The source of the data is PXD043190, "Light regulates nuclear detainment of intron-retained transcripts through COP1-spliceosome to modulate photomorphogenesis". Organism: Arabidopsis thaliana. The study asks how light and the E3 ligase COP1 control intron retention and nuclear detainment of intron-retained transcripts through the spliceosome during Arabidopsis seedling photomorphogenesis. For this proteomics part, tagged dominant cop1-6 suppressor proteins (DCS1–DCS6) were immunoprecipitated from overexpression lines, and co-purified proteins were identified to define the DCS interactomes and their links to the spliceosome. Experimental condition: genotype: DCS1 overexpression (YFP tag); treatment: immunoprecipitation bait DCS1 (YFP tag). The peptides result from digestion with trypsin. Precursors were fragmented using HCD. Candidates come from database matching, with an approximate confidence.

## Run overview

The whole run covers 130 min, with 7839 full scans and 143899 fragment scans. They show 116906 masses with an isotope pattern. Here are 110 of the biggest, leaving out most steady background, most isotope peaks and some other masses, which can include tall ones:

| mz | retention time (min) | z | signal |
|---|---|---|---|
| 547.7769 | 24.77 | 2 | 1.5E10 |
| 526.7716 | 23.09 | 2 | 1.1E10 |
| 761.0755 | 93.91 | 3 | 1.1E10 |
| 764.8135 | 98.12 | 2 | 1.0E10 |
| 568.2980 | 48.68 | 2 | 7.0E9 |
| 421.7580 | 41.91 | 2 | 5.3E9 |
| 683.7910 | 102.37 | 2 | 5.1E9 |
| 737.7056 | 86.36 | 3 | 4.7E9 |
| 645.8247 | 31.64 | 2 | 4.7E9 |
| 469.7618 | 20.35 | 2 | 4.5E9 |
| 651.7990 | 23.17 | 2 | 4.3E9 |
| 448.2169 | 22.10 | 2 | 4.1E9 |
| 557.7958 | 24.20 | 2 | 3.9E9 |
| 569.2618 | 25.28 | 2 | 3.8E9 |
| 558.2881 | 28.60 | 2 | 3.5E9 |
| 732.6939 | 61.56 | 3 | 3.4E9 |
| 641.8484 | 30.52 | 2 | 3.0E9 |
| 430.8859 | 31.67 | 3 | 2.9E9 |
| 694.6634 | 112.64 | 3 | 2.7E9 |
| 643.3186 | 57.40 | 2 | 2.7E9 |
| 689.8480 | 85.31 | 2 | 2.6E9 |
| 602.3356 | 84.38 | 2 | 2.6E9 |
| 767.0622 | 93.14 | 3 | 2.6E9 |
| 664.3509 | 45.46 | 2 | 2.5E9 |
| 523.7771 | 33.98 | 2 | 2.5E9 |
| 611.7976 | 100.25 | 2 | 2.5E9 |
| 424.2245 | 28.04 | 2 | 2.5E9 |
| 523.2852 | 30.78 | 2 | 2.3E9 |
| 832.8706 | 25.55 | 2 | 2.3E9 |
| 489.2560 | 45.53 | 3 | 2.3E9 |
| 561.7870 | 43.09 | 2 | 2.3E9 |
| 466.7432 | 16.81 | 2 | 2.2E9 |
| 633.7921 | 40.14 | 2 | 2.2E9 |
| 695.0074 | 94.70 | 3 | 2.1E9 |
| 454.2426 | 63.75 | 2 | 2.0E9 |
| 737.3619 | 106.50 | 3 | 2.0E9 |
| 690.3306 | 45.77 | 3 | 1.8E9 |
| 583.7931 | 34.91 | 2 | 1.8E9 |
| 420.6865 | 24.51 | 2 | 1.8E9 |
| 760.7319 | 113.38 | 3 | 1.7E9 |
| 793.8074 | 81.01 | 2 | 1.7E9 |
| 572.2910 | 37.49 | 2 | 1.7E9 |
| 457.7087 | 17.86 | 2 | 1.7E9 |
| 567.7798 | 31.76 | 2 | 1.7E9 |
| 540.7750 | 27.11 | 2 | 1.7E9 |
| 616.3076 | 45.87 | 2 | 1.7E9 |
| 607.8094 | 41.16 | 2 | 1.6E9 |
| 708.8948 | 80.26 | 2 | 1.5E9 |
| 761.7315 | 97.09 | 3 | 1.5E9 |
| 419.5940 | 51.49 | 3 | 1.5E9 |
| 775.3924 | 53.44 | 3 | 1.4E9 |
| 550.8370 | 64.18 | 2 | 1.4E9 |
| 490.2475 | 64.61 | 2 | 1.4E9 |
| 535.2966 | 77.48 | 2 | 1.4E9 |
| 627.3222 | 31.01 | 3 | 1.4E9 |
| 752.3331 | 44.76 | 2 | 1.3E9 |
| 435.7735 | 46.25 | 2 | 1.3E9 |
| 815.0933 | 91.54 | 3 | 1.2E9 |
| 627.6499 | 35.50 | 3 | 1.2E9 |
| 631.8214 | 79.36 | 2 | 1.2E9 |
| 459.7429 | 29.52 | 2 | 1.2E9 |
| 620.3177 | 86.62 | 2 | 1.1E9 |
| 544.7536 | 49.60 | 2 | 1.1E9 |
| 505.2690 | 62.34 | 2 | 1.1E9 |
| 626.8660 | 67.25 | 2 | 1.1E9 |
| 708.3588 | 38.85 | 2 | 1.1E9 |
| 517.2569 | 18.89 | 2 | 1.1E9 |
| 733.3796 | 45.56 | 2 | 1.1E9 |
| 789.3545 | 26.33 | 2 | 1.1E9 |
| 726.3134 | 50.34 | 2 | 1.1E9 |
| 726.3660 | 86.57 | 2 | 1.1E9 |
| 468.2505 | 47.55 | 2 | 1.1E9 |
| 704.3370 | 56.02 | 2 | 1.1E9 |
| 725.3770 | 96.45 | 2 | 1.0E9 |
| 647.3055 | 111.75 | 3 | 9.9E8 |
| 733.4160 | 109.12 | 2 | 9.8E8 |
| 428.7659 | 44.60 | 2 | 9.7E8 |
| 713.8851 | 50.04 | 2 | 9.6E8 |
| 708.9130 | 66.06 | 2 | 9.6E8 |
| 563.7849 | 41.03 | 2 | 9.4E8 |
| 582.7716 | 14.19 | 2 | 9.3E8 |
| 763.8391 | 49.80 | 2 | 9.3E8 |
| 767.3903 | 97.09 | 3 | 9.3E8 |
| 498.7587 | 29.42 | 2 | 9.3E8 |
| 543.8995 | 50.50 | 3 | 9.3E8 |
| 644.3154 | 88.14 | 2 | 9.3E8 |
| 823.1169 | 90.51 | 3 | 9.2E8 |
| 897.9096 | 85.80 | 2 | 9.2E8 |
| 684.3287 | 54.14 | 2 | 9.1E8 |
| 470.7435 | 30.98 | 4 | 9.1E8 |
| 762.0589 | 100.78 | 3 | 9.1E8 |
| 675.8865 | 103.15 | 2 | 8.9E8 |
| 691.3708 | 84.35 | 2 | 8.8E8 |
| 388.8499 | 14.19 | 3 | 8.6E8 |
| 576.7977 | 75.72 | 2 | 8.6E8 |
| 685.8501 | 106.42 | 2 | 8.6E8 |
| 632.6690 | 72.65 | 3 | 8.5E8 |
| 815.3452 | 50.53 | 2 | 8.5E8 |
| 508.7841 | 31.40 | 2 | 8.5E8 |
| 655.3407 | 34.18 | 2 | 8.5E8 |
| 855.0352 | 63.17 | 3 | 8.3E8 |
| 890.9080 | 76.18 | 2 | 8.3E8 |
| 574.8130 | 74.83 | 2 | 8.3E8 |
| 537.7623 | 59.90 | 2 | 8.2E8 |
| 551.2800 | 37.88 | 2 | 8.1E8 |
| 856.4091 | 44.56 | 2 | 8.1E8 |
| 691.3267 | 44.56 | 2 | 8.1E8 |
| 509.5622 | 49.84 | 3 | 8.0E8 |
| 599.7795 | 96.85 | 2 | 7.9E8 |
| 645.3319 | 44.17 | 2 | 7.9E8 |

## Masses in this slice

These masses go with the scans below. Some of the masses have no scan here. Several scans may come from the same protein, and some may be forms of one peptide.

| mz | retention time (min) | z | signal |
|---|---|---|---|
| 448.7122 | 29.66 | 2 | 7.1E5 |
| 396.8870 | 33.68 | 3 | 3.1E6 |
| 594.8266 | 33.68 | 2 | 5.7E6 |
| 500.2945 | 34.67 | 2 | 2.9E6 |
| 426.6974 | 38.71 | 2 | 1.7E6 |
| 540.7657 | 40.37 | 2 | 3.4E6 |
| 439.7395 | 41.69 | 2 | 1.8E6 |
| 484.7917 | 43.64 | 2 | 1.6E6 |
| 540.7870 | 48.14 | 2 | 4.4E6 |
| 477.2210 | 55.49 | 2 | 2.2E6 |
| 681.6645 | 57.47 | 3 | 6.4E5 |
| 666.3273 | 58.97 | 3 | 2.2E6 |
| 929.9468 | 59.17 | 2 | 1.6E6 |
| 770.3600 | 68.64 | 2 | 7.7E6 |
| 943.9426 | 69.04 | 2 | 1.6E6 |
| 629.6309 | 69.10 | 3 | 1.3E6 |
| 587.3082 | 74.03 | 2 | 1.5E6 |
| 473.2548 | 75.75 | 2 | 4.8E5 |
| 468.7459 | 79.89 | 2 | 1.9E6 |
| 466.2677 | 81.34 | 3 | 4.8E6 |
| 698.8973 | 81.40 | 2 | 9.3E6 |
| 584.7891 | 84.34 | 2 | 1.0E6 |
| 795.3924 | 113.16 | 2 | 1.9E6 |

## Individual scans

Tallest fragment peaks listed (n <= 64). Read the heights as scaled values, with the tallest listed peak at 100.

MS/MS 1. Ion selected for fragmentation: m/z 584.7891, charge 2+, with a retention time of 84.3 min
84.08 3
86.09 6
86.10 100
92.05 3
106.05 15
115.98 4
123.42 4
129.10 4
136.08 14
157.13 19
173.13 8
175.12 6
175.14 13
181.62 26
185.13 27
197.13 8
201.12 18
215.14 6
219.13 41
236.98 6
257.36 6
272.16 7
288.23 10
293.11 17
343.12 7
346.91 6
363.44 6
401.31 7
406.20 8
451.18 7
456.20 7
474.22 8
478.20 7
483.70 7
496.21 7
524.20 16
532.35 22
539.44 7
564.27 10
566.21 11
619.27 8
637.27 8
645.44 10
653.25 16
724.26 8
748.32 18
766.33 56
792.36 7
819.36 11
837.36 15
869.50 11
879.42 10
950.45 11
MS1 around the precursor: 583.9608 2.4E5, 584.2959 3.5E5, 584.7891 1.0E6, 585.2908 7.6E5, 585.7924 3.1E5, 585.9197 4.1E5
Ions assigned: 86.10: L/I immonium, 766.33: b7, 219.13: y2, 185.13: internal-IA, 157.13: internal-IA-CO, 748.32: b7-H2O, 201.12: b2, 293.11: internal-YE, 106.05: y1, 136.08: Y immonium, 950.45: b9, 879.42: b8, 406.20: internal-YEI, 619.27: b6-H2O, 474.22: b5, 637.27: b6, 173.13: a2, 456.20: b5-H2O, 272.16: y3-H2O, 451.18: internal-SAYE
Best hit: LSDSAYEIALS (confidence 0.99)
Source protein: ATP-dependent zinc metalloprotease FTSH 2, chloroplastic (FTSH2, O80860)

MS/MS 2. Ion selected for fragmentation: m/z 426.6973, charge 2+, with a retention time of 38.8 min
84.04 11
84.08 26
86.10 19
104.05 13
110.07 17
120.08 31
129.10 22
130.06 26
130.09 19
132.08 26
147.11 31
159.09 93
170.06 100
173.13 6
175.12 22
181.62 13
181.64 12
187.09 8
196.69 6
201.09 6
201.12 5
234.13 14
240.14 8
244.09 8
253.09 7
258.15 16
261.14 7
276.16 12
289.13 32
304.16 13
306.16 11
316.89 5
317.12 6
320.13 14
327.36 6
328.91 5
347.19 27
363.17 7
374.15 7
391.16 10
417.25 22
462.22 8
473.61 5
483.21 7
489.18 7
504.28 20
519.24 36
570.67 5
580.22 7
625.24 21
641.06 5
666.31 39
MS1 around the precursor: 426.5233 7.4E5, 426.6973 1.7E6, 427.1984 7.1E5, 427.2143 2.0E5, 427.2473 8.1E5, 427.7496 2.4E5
Ions assigned: 159.09: W immonium, 666.31: y6, 519.24: y5, 147.11: y1, 120.08: F immonium, 347.19: y3, 84.08: K-NH3 immonium, 129.10: y1-H2O, 130.09: y1-NH3, 258.15: y2-H2O, 320.13: internal-FGD, 276.16: y2, 306.16: a2, 84.04: E-H2O immonium, 391.16: internal-FGDA, 244.09: internal-GDA, 462.22: y4
Best hit: WFGDAEK (confidence 0.95)
Source protein: P-loop containing nucleoside triphosphate hydrolases superfamily protein (At3g19740, F4JCC9)

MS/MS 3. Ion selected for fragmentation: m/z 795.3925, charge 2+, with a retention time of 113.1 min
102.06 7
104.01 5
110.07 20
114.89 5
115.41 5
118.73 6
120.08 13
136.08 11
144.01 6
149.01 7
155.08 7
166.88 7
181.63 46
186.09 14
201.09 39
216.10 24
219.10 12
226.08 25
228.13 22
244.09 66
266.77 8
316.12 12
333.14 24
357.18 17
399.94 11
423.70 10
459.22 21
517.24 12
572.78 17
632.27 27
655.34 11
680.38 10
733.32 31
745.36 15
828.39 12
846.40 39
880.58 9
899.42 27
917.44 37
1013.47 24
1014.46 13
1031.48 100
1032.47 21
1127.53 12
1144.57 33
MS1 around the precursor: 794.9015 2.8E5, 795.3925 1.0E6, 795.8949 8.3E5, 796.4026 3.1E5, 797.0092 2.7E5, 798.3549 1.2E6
Ions assigned: 1031.48: b11, 244.09: internal-NE, 201.09: y2-H2O, 846.40: b9, 917.44: b10, 1144.57: b12, 733.32: b8, 899.42: b10-H2O, 226.08: internal-NE-H2O, 1013.47: b11-H2O, 333.14: y3, 216.10: internal-SGA, 228.13: a3, 357.18: internal-LNE, 186.09: internal-AN, 120.08: F immonium, 1014.46: b11-NH3, 517.24: internal-PGFSGA, 219.10: y2, 316.12: y3-NH3, 828.39: b9-H2O, 1127.53: b12-NH3, 655.34: y6-H2O, 155.08: internal-PG, 102.06: E immonium
Best hit: TPGFSGADLANLLNEA (confidence 0.90)
Source protein: ATP-dependent zinc metalloprotease FTSH 2, chloroplastic (FTSH2, O80860) (or a close relative)

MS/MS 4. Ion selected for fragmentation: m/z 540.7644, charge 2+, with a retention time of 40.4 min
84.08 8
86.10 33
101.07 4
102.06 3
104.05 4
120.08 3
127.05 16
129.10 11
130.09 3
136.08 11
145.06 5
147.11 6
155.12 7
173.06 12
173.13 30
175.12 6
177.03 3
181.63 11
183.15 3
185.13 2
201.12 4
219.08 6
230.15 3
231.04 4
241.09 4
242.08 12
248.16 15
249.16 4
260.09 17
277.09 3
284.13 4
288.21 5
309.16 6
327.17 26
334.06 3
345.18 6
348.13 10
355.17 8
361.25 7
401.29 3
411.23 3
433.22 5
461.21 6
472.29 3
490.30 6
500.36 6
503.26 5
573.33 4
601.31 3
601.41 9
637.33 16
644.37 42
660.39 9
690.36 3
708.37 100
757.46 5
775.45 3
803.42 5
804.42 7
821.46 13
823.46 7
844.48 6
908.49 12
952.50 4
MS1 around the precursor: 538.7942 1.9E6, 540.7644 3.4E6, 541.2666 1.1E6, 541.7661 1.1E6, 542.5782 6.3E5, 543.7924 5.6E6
Ions assigned: 708.37: y6, 644.37: y6-CH4SO, 86.10: L/I immonium, 173.13: internal-SI-CO, 260.09: b3, 637.33: y5, 248.16: y2, 821.46: y7, 173.06: b2, 908.49: y8, 242.08: b3-H2O, 129.10: y1-H2O, 348.13: internal-AM[+15.9949]E, 84.08: K-NH3 immonium, 355.17: b4-H2O, 361.25: y3, 804.42: y7-NH3, 147.11: y1, 490.30: y4, 461.21: internal-IAM[+15.9949]E, 219.08: internal-AM[+15.9949], 503.26: y9-H2O++, 757.46: y7-CH4SO, 145.06: a2, 573.33: y5-CH4SO, 201.12: internal-SI, 104.05: M immonium, 690.36: y6-H2O, 130.09: y1-NH3, 230.15: y2-H2O, 472.29: y4-H2O, 277.09: internal-M[+15.9949]E, 411.23: y7++, 102.06: E immonium, 185.13: internal-IA
Best hit: GDSIAM[+15.9949]EITK (confidence 0.99)
Source protein: Probable methyltransferase PMT14 (At4g18030, Q94EJ6)

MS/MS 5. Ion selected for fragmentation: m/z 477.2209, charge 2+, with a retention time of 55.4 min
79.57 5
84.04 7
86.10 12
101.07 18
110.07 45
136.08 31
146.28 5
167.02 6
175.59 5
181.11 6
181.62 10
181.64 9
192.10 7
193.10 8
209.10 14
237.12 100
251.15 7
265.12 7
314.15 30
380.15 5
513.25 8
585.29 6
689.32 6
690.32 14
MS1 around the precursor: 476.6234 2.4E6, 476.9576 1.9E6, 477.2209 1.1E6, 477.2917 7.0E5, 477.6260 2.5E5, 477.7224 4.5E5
Ions assigned: none
Best hit: unknown

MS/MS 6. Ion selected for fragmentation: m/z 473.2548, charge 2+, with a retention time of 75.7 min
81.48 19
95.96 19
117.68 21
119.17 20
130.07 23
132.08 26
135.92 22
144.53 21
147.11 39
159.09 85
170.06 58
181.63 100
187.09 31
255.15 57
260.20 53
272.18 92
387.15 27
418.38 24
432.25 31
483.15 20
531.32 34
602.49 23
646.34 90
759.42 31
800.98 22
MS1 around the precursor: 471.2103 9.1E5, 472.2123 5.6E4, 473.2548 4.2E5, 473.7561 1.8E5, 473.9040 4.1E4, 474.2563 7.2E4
Ions assigned: 272.18: a2, 646.34: y6, 159.09: W immonium, 260.20: y2, 147.11: y1, 531.32: y5, 759.42: y7, 432.25: y4, 387.15: internal-DVGD
Best hit: WIDVGDLK (confidence 0.99)
Source protein: P-loop containing nucleoside triphosphate hydrolases superfamily protein (At3g19740, F4JCC9)

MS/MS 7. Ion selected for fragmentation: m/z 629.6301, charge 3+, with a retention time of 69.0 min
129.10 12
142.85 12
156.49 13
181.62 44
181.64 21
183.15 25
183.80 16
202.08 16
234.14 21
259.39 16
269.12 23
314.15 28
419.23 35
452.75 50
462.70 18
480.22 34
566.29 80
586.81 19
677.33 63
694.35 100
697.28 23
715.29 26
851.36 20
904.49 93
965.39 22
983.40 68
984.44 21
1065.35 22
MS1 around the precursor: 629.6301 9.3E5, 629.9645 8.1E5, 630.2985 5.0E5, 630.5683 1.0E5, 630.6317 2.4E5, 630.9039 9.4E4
Ions assigned: 694.35: y6, 904.49: y8, 566.29: y5, 983.40: b13, 677.33: y6-NH3, 452.75: y8++, 419.23: y4, 480.22: internal-PGGPGN, 715.29: b10, 269.12: internal-PGN, 697.28: b10-H2O, 965.39: b13-H2O, 234.14: y2, 586.81: y11++, 202.08: b3, 129.10: y1-H2O
Best hit: SGGGMGGPGGPGNPLQFGQSK (confidence 0.90)
Source protein: ATP-dependent zinc metalloprotease FTSH 2, chloroplastic (FTSH2, O80860)

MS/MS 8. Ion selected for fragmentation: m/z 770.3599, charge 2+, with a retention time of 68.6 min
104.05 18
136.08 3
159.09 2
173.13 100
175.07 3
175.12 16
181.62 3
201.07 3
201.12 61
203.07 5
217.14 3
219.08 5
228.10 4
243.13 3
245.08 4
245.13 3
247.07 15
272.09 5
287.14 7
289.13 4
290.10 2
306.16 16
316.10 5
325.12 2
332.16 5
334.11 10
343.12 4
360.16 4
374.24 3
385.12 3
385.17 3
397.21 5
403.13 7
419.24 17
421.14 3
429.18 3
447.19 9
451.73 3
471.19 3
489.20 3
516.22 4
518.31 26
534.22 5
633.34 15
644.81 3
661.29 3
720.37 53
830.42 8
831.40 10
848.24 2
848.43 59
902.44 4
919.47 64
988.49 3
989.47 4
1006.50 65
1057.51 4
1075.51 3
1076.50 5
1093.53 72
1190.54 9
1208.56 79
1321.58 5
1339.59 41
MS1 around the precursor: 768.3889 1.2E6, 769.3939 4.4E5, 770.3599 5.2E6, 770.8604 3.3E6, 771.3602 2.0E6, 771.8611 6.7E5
Ions assigned: 173.13: a2, 1208.56: y11, 1093.53: y10, 1006.50: y9, 919.47: y8, 201.12: b2, 848.43: y7, 720.37: y6, 1339.59: y12, 518.31: y4, 104.05: M immonium, 419.24: y3, 175.12: y1, 306.16: y2, 247.07: internal-MD, 633.34: y5, 831.40: y7-NH3, 334.11: internal-MDS, 447.19: b4, 1190.54: y11-H2O, 830.42: y7-H2O, 1076.50: y10-NH3, 203.07: internal-DS, 1321.58: y12-H2O, 332.16: b3, 272.09: internal-DSS-H2O, 316.10: internal-MDS-H2O, 534.22: b5, 219.08: internal-MD-CO, 989.47: y9-NH3, 360.16: internal-LMD, 289.13: y2-NH3, 516.22: b5-H2O, 902.44: y8-NH3, 1075.51: y10-H2O, 217.14: internal-LM-CO, 245.13: internal-LM, 988.49: y9-H2O, 175.07: internal-SS, 421.14: internal-MDSS, 451.73: y8-NH3++, 429.18: b4-H2O, 290.10: internal-DSS
Best hit: SLMDSSAQSDVIMR (confidence 0.99)
Source protein: ATP-dependent zinc metalloprotease FTSH 2, chloroplastic (FTSH2, O80860)

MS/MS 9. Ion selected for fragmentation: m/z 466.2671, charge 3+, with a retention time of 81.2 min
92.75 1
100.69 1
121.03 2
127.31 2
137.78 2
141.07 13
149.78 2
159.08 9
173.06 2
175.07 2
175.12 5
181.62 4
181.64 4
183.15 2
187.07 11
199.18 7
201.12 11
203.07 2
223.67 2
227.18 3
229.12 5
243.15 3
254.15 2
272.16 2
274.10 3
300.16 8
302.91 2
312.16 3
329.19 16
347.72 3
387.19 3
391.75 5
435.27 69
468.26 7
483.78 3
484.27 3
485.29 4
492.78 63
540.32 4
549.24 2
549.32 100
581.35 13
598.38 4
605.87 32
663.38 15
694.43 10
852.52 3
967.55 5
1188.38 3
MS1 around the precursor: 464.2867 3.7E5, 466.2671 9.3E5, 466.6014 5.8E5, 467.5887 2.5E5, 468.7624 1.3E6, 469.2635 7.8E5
Ions assigned: 549.32: y10++, 435.27: y8++, 492.78: y9++, 605.87: y11++, 329.19: y3, 663.38: y12++, 581.35: y5-NH3, 201.12: internal-DI-CO, 187.07: b2, 694.43: y6-NH3, 159.08: a2, 300.16: b3, 199.18: internal-IL-CO, 468.26: y4-NH3, 175.12: y1, 391.75: y7++, 229.12: internal-DI, 540.32: y10-H2O++, 485.29: y4, 598.38: y5, 484.27: y9-NH3++, 274.10: internal-DSA, 483.78: y9-H2O++, 387.19: internal-LDSA, 312.16: y3-NH3, 347.72: y6-NH3++, 243.15: y4++, 227.18: internal-IL, 272.16: a3, 203.07: internal-DS, 175.07: internal-DS-CO
Best hit: ADILDSALLRPGR (confidence 0.99)
Source protein: ATP-dependent zinc metalloprotease FTSH 2, chloroplastic (FTSH2, O80860) (or a close relative)

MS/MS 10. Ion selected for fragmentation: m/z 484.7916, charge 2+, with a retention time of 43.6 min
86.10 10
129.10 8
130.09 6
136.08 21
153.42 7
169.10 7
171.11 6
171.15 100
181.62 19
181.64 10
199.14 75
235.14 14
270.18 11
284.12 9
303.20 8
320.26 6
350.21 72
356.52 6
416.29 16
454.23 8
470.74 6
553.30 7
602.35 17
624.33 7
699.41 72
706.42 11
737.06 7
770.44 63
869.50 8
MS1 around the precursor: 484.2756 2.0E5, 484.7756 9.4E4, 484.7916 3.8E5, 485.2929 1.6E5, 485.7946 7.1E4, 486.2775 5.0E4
Ions assigned: 171.15: a2, 199.14: b2, 699.41: y7, 350.21: y7++, 770.44: y8, 602.35: y6, 416.29: y4, 270.18: b3, 86.10: L/I immonium, 284.12: internal-PGE, 303.20: y3, 454.23: internal-PGEIG, 129.10: y1-H2O, 169.10: internal-AP, 553.30: b6, 171.11: internal-VA, 130.09: y1-NH3
Best hit: VVAPGEIGVK (confidence 0.99)
Source protein: P-loop containing nucleoside triphosphate hydrolases superfamily protein (At3g19740, F4JCC9)

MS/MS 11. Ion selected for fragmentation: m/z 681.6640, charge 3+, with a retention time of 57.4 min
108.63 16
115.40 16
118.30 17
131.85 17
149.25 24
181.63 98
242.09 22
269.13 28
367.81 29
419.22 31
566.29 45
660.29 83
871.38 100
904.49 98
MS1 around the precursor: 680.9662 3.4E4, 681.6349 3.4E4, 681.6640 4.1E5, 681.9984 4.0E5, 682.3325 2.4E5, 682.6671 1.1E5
Against scan 7, the neutral mass is about 156.10 Da heavier. Recurring here: scan 7's y4, y5 and y8. Shifted by that mass: scan 7's b10 to 871.38 (b11 here).
Ions assigned: 871.38: b11, 904.49: y8, 660.29: b8, 566.29: y5, 419.22: y4, 269.13: internal-PGN
Best hit: RSGGGMGGPGGPGNPLQFGQSK (confidence 0.60)
Source protein: ATP-dependent zinc metalloprotease FTSH 2, chloroplastic (FTSH2, O80860), if the peptide is right

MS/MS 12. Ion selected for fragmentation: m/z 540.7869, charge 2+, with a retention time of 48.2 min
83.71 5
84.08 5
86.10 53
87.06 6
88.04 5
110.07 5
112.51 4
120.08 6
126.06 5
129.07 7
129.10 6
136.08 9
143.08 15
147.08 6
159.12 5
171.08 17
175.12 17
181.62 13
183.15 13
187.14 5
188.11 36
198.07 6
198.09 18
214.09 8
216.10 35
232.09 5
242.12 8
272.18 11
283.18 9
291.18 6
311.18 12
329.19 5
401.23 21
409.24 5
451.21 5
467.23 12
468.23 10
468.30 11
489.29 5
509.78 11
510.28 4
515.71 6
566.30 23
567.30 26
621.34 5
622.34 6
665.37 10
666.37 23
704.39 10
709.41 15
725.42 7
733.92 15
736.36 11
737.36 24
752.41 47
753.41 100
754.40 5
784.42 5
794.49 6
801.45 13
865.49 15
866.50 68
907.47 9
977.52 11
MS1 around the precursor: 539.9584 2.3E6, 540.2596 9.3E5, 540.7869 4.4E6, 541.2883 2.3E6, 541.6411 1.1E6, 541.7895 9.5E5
Ions assigned: 86.10: L/I immonium, 752.41: y6, 188.11: a2, 216.10: b2, 566.30: y4, 198.09: b2-H2O, 175.12: y1, 865.49: y7, 467.23: y3, 311.18: b3-H2O, 665.37: y5, 136.08: Y immonium, 87.06: a1, 329.19: b3
Best hit: NTLSVVYER (confidence 0.99)
Source protein: Probable methyltransferase PMT14 (At4g18030, Q94EJ6)

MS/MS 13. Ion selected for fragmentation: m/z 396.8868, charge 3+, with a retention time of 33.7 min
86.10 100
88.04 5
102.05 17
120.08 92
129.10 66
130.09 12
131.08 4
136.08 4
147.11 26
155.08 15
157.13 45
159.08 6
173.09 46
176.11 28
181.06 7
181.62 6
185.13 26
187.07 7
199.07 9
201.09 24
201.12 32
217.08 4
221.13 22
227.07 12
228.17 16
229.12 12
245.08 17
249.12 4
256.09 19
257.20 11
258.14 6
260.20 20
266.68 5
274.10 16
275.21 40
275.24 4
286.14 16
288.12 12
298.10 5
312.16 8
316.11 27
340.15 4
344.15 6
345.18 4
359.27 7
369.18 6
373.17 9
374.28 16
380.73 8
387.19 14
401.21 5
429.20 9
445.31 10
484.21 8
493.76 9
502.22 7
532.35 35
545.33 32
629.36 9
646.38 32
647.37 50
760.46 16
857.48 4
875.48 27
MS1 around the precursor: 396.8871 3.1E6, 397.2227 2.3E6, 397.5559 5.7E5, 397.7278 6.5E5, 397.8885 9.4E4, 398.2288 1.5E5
Ions assigned: 86.10: L/I immonium, 129.10: y1-H2O, 647.37: y6, 157.13: a2, 275.21: y2, 532.35: y5, 316.11: internal-AED, 875.48: y8, 147.11: y1, 185.13: b2, 256.09: internal-DSA-H2O, 102.05: E immonium, 760.46: y7, 374.28: y3, 274.10: internal-DSA, 387.19: internal-IDSA, 130.09: y1-NH3, 257.20: y2-H2O, 445.31: y4, 373.17: internal-DSAV, 429.20: b4, 493.76: y9-H2O++, 629.36: y6-H2O, 380.73: y7++, 344.15: internal-DID, 258.14: internal-SAV, 88.04: D immonium, 401.21: a4, 266.68: y5++, 298.10: internal-AED-H2O
Best hit: LAEDIDSAVKK (confidence 0.99)
Source protein: ATP-dependent zinc metalloprotease FTSH 2, chloroplastic (FTSH2, O80860)

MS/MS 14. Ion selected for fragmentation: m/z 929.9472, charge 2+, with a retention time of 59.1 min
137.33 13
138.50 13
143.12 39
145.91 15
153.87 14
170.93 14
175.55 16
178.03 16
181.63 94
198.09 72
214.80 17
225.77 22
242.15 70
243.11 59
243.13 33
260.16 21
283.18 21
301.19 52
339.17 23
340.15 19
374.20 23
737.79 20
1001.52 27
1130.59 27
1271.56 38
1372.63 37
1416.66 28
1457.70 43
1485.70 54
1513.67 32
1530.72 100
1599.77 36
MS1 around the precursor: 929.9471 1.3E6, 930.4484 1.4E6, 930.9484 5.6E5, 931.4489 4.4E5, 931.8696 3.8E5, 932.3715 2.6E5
Ions assigned: 1530.72: y14, 198.09: b3-H2O, 242.15: y2-H2O, 243.11: internal-NQ, 1485.70: b15, 1457.70: a15, 1271.56: b13, 1372.63: b14, 1599.77: b16, 243.13: y2-NH3, 1513.67: y14-NH3, 1416.66: y12, 1130.59: y9, 1001.52: y8, 374.20: y3, 260.16: y2
Best hit: GTGIGGGNDEREQTLNQL (confidence 0.80) or GTGIGGGNDEREQTLNQI (confidence 0.10)
I/L variants: identical fragment masses.
Source protein: ATP-dependent zinc metalloprotease FTSH 2, chloroplastic (FTSH2, O80860) (or a close relative)

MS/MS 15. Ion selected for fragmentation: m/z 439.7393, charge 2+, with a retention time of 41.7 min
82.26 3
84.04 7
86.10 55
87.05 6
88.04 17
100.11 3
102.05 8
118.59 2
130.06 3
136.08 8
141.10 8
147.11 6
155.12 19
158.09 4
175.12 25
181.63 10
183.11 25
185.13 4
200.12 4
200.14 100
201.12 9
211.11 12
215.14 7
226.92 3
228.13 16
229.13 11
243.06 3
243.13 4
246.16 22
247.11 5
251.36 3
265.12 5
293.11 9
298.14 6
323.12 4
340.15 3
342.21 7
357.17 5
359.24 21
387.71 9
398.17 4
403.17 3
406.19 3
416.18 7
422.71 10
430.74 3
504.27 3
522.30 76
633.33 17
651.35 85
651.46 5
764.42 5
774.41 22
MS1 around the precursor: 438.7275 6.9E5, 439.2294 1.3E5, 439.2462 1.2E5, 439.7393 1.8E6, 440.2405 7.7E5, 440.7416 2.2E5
Ions assigned: 200.14: a2, 651.35: y5, 522.30: y4, 86.10: L/I immonium, 175.12: y1, 246.16: y2, 359.24: y3, 228.13: b2, 211.11: b2-NH3, 229.13: y2-NH3, 293.11: internal-EY, 102.05: E immonium, 136.08: Y immonium, 215.14: internal-LE-CO, 84.04: E-H2O immonium, 342.21: y3-NH3, 87.05: a1, 357.17: b3, 265.12: internal-EY-CO, 158.09: y1-NH3, 243.13: internal-LE, 185.13: internal-LA, 406.19: internal-LEY, 340.15: b3-NH3
Best hit: NLEYLAR (confidence 0.99)
Source protein: Aconitate hydratase 1 (ACO1, Q42560)

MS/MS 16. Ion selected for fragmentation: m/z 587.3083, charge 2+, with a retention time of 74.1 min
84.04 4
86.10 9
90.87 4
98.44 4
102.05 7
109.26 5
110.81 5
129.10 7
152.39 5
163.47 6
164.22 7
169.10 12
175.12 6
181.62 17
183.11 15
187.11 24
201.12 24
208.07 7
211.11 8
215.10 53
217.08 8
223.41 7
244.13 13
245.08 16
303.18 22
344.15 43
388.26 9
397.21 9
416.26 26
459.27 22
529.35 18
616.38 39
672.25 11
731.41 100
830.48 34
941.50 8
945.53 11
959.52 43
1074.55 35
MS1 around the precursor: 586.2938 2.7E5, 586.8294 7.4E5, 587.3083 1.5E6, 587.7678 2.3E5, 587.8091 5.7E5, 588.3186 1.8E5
Ions assigned: 731.41: y7, 215.10: b2, 959.52: y9, 344.15: b3, 616.38: y6, 1074.55: y10, 830.48: y8, 416.26: y4, 201.12: internal-SL, 187.11: a2, 303.18: y3, 529.35: y5, 245.08: internal-DE, 183.11: internal-SL-H2O, 86.10: L/I immonium, 217.08: internal-DE-CO, 941.50: y9-H2O, 102.05: E immonium, 175.12: y1, 84.04: E-H2O immonium
Best hit: VDEVDSLLGAR (confidence 0.99)
Source protein: P-loop containing nucleoside triphosphate hydrolases superfamily protein (At3g19740, F4JCC9)

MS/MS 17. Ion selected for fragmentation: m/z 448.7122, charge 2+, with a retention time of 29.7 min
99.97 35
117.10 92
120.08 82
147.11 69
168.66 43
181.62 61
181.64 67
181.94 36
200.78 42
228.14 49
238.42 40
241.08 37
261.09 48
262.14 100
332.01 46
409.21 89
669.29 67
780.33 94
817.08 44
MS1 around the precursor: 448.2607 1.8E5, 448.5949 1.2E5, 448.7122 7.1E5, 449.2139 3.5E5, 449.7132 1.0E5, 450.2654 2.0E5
Ions assigned: 262.14: y2, 780.33: y6-NH3, 409.21: y3, 120.08: F immonium, 147.11: y1, 669.29: y5, 228.14: b2, 261.09: internal-EM
Best hit: VQEMFDK (confidence 0.65)
Source protein: P-loop containing nucleoside triphosphate hydrolases superfamily protein (At3g19740, F4JCC9), if the peptide is right

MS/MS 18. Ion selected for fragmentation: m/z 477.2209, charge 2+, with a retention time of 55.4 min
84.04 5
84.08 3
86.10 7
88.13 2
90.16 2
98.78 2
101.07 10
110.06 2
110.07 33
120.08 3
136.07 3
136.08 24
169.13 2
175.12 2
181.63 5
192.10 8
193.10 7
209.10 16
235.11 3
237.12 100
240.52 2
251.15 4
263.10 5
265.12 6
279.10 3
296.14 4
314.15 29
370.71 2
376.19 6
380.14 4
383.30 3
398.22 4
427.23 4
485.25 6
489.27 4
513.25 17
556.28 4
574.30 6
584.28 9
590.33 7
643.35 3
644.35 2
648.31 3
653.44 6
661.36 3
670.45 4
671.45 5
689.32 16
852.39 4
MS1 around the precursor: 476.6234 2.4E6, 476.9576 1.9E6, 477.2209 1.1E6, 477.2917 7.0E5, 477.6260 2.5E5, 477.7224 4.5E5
Ions assigned: 237.12: a2, 110.07: H immonium, 314.15: y3, 136.08: Y immonium, 513.25: internal-DFIH, 209.10: internal-HA, 689.32: y6, 86.10: L/I immonium, 265.12: b2, 574.30: y5, 263.10: internal-DF, 296.14: y3-H2O, 251.15: internal-IH, 427.23: y4, 398.22: internal-FIH, 380.14: b3, 852.39: y7, 556.28: y5-H2O, 279.10: internal-YD, 120.08: F immonium, 235.11: internal-DF-CO
Best hit: TYDFIHAS (confidence 0.95)
Source protein: Probable methyltransferase PMT14 (At4g18030, Q94EJ6) (or a close relative)

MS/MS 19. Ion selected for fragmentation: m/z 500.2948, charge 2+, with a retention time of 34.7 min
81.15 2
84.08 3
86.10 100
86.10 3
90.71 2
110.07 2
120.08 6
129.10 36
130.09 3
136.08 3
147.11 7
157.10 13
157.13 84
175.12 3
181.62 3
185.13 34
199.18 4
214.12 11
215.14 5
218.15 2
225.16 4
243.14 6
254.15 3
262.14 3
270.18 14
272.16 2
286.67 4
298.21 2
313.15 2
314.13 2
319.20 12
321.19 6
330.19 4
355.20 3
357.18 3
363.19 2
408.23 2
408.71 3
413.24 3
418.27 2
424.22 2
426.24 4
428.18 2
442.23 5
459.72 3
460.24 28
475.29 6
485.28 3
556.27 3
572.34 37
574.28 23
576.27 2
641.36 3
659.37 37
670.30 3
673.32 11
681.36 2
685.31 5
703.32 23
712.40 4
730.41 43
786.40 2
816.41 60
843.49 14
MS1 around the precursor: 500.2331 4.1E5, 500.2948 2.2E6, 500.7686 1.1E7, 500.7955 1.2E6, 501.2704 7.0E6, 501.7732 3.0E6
Ions assigned: 86.10: L/I immonium, 157.13: internal-IA-CO, 730.41: y8, 572.34: y6, 659.37: y7, 129.10: a2, 185.13: internal-IA, 270.18: b3, 843.49: y9, 157.10: b2, 319.20: y3, 147.11: y1, 321.19: y7-H2O++, 475.29: y5, 330.19: y7++, 712.40: y8-H2O, 286.67: y6++, 426.24: internal-PGVTA, 641.36: y7-H2O, 130.09: y1-NH3, 355.20: internal-PGVT, 254.15: internal-PGV, 84.08: K-NH3 immonium, 413.24: y9-H2O++, 418.27: y4, 218.15: y2, 313.15: internal-ASPG, 272.16: internal-IAS
Best hit: GVIASPGVTAK (confidence 0.99)
Source protein: Vesicle-associated protein 1-1 (PVA11, Q8VZ95)

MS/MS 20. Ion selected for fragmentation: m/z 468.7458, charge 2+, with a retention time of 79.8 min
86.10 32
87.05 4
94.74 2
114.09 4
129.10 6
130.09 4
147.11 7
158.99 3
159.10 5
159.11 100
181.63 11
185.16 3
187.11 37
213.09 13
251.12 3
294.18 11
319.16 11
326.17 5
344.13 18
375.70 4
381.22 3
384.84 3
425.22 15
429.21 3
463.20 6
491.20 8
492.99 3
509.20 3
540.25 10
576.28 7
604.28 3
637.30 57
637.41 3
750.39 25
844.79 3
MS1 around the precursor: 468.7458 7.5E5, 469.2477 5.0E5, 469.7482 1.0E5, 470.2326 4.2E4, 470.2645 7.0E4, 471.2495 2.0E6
Ions assigned: 159.11: a2, 637.30: y5, 187.11: b2, 86.10: L/I immonium, 750.39: y6, 344.13: internal-PDM, 425.22: y3, 213.09: internal-PD, 294.18: y2, 319.16: y5++, 540.25: y4, 491.20: internal-PDMF, 147.11: y1, 129.10: y1-H2O, 326.17: internal-LPD, 375.70: y6++, 130.09: y1-NH3
Best hit: SVLPDMFK (confidence 0.99)
Source protein: Aconitate hydratase 1 (ACO1, Q42560)

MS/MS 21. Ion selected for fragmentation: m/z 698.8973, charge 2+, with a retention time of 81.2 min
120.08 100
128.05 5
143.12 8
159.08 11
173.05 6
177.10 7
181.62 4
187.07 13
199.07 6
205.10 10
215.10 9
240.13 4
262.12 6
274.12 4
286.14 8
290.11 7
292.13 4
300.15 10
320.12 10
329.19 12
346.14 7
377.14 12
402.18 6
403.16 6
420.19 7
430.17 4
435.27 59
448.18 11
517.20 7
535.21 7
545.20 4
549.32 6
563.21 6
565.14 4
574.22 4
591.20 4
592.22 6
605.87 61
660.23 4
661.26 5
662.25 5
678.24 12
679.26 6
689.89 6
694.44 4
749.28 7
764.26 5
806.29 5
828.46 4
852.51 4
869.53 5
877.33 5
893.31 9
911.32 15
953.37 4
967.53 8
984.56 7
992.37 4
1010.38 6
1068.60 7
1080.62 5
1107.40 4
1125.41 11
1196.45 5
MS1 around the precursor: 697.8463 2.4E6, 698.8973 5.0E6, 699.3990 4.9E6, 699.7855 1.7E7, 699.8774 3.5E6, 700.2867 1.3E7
Same neutral mass as scan 9, in a different charge state and at about the same time. The peaks in common include scan 9's b2, b3, y3, y8++, y10++ and y11++.
Ions assigned: 605.87: y11++, 435.27: y8++, 187.07: b2, 329.19: y3, 159.08: a2, 300.15: b3, 967.53: y9-NH3, 984.56: y9, 1068.60: b10, 689.89: precursor-H2O++, 549.32: y10++, 869.53: y8, 1080.62: y10-NH3, 852.51: y8-NH3, 694.44: y6-NH3
Best hit: ADILDSALLRPGR (confidence 0.90)
Source protein: ATP-dependent zinc metalloprotease FTSH 2, chloroplastic (FTSH2, O80860) (or a close relative)

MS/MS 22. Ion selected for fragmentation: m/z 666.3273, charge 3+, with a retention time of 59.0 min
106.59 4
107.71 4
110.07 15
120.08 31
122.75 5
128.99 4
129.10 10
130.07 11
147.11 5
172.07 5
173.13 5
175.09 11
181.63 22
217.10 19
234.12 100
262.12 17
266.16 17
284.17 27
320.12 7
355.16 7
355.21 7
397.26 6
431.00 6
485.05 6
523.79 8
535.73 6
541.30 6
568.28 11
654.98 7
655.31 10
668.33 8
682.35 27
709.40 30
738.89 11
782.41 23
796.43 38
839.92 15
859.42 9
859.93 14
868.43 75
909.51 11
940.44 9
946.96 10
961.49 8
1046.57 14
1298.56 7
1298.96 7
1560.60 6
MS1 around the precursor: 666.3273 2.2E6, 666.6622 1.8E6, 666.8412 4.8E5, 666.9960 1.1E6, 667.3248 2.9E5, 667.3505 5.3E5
Ions assigned: 234.12: a2, 868.43: y17++, 796.43: y8, 120.08: F immonium, 709.40: y7, 284.17: y2, 682.35: y13++, 782.41: y15++, 262.12: b2, 266.16: y2-H2O, 839.92: y16++, 110.07: H immonium, 859.93: y17-NH3++, 1046.57: y10, 909.51: y9, 738.89: y14++, 129.10: y1-H2O, 859.42: y17-H2O++, 523.79: y10++, 355.21: y7++, 320.12: internal-FGD, 535.73: b10-H2O++, 397.26: y3, 147.11: y1
Best hit: NFGDSITTDHISPAGSIHK (confidence 0.99)
Source protein: Aconitate hydratase 1 (ACO1, Q42560)

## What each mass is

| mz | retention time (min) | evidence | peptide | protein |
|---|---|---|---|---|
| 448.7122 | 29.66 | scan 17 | VQEMFDK (uncertain) | P-loop containing nucleoside triphosphate hydrolases superfamily protein (F4JCC9), if the peptide is right |
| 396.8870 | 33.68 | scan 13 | LAEDIDSAVKK | FTSH2 |
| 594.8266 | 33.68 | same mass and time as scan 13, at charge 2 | LAEDIDSAVKK | FTSH2 |
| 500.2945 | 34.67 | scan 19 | GVIASPGVTAK | PVA11 |
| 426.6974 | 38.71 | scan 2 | WFGDAEK | P-loop containing nucleoside triphosphate hydrolases superfamily protein (F4JCC9) |
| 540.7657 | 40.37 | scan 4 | GDSIAM[+15.9949]EITK | At4g18030 |
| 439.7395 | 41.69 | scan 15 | NLEYLAR | ACO1 |
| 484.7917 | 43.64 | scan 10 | VVAPGEIGVK | P-loop containing nucleoside triphosphate hydrolases superfamily protein (F4JCC9) |
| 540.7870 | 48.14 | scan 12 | NTLSVVYER | At4g18030 |
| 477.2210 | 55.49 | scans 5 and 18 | TYDFIHAS | At4g18030 (or a close relative) |
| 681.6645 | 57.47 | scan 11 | RSGGGMGGPGGPGNPLQFGQSK (uncertain) | FTSH2, if the peptide is right |
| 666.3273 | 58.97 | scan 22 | NFGDSITTDHISPAGSIHK | ACO1 |
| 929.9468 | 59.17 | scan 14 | GTGIGGGNDEREQTLNQL (I or L uncertain) | FTSH2 (or a close relative) |
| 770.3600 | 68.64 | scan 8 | SLMDSSAQSDVIMR | FTSH2 |
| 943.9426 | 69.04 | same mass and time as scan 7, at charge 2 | SGGGMGGPGGPGNPLQFGQSK | FTSH2 |
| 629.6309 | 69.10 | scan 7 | SGGGMGGPGGPGNPLQFGQSK | FTSH2 |
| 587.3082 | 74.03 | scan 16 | VDEVDSLLGAR | P-loop containing nucleoside triphosphate hydrolases superfamily protein (F4JCC9) |
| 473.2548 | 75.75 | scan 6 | WIDVGDLK | P-loop containing nucleoside triphosphate hydrolases superfamily protein (F4JCC9) |
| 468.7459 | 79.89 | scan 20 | SVLPDMFK | ACO1 |
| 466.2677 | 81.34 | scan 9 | ADILDSALLRPGR | FTSH2 (or a close relative) |
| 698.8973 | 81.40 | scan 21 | ADILDSALLRPGR | FTSH2 (or a close relative) |
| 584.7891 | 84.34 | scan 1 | LSDSAYEIALS | FTSH2 |
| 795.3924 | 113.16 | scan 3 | TPGFSGADLANLLNEA | FTSH2 (or a close relative) |

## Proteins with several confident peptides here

- Scans 1, 3, 7, 8, 9, 13, 14 and 21: 7 peptides of ATP-dependent zinc metalloprotease FTSH 2, chloroplastic (FTSH2, O80860). These scans cover residues 193-213, 336-353, 375-387, 428-443, 590-603 and 614-635 of its 695 residues. 3 of the peptides could also come from a close relative. Scan 11 may belong here too.
- Scans 2, 6, 10 and 16: 4 peptides of P-loop containing nucleoside triphosphate hydrolases superfamily protein (At3g19740, F4JCC9). These scans cover residues 427-434, 693-702, 779-785 and 804-814 of its 993 residues. Scan 17 may belong here too.
- Scans 4, 12 and 18: 3 peptides of Probable methyltransferase PMT14 (At4g18030, Q94EJ6). These scans cover residues 43-52, 494-502 and 521-528 of its 621 residues. 1 of the peptides could also come from a close relative.
- Scans 15, 20 and 22: 3 peptides of Aconitate hydratase 1 (ACO1, Q42560). These scans cover residues 185-191, 607-614 and 674-692 of its 898 residues.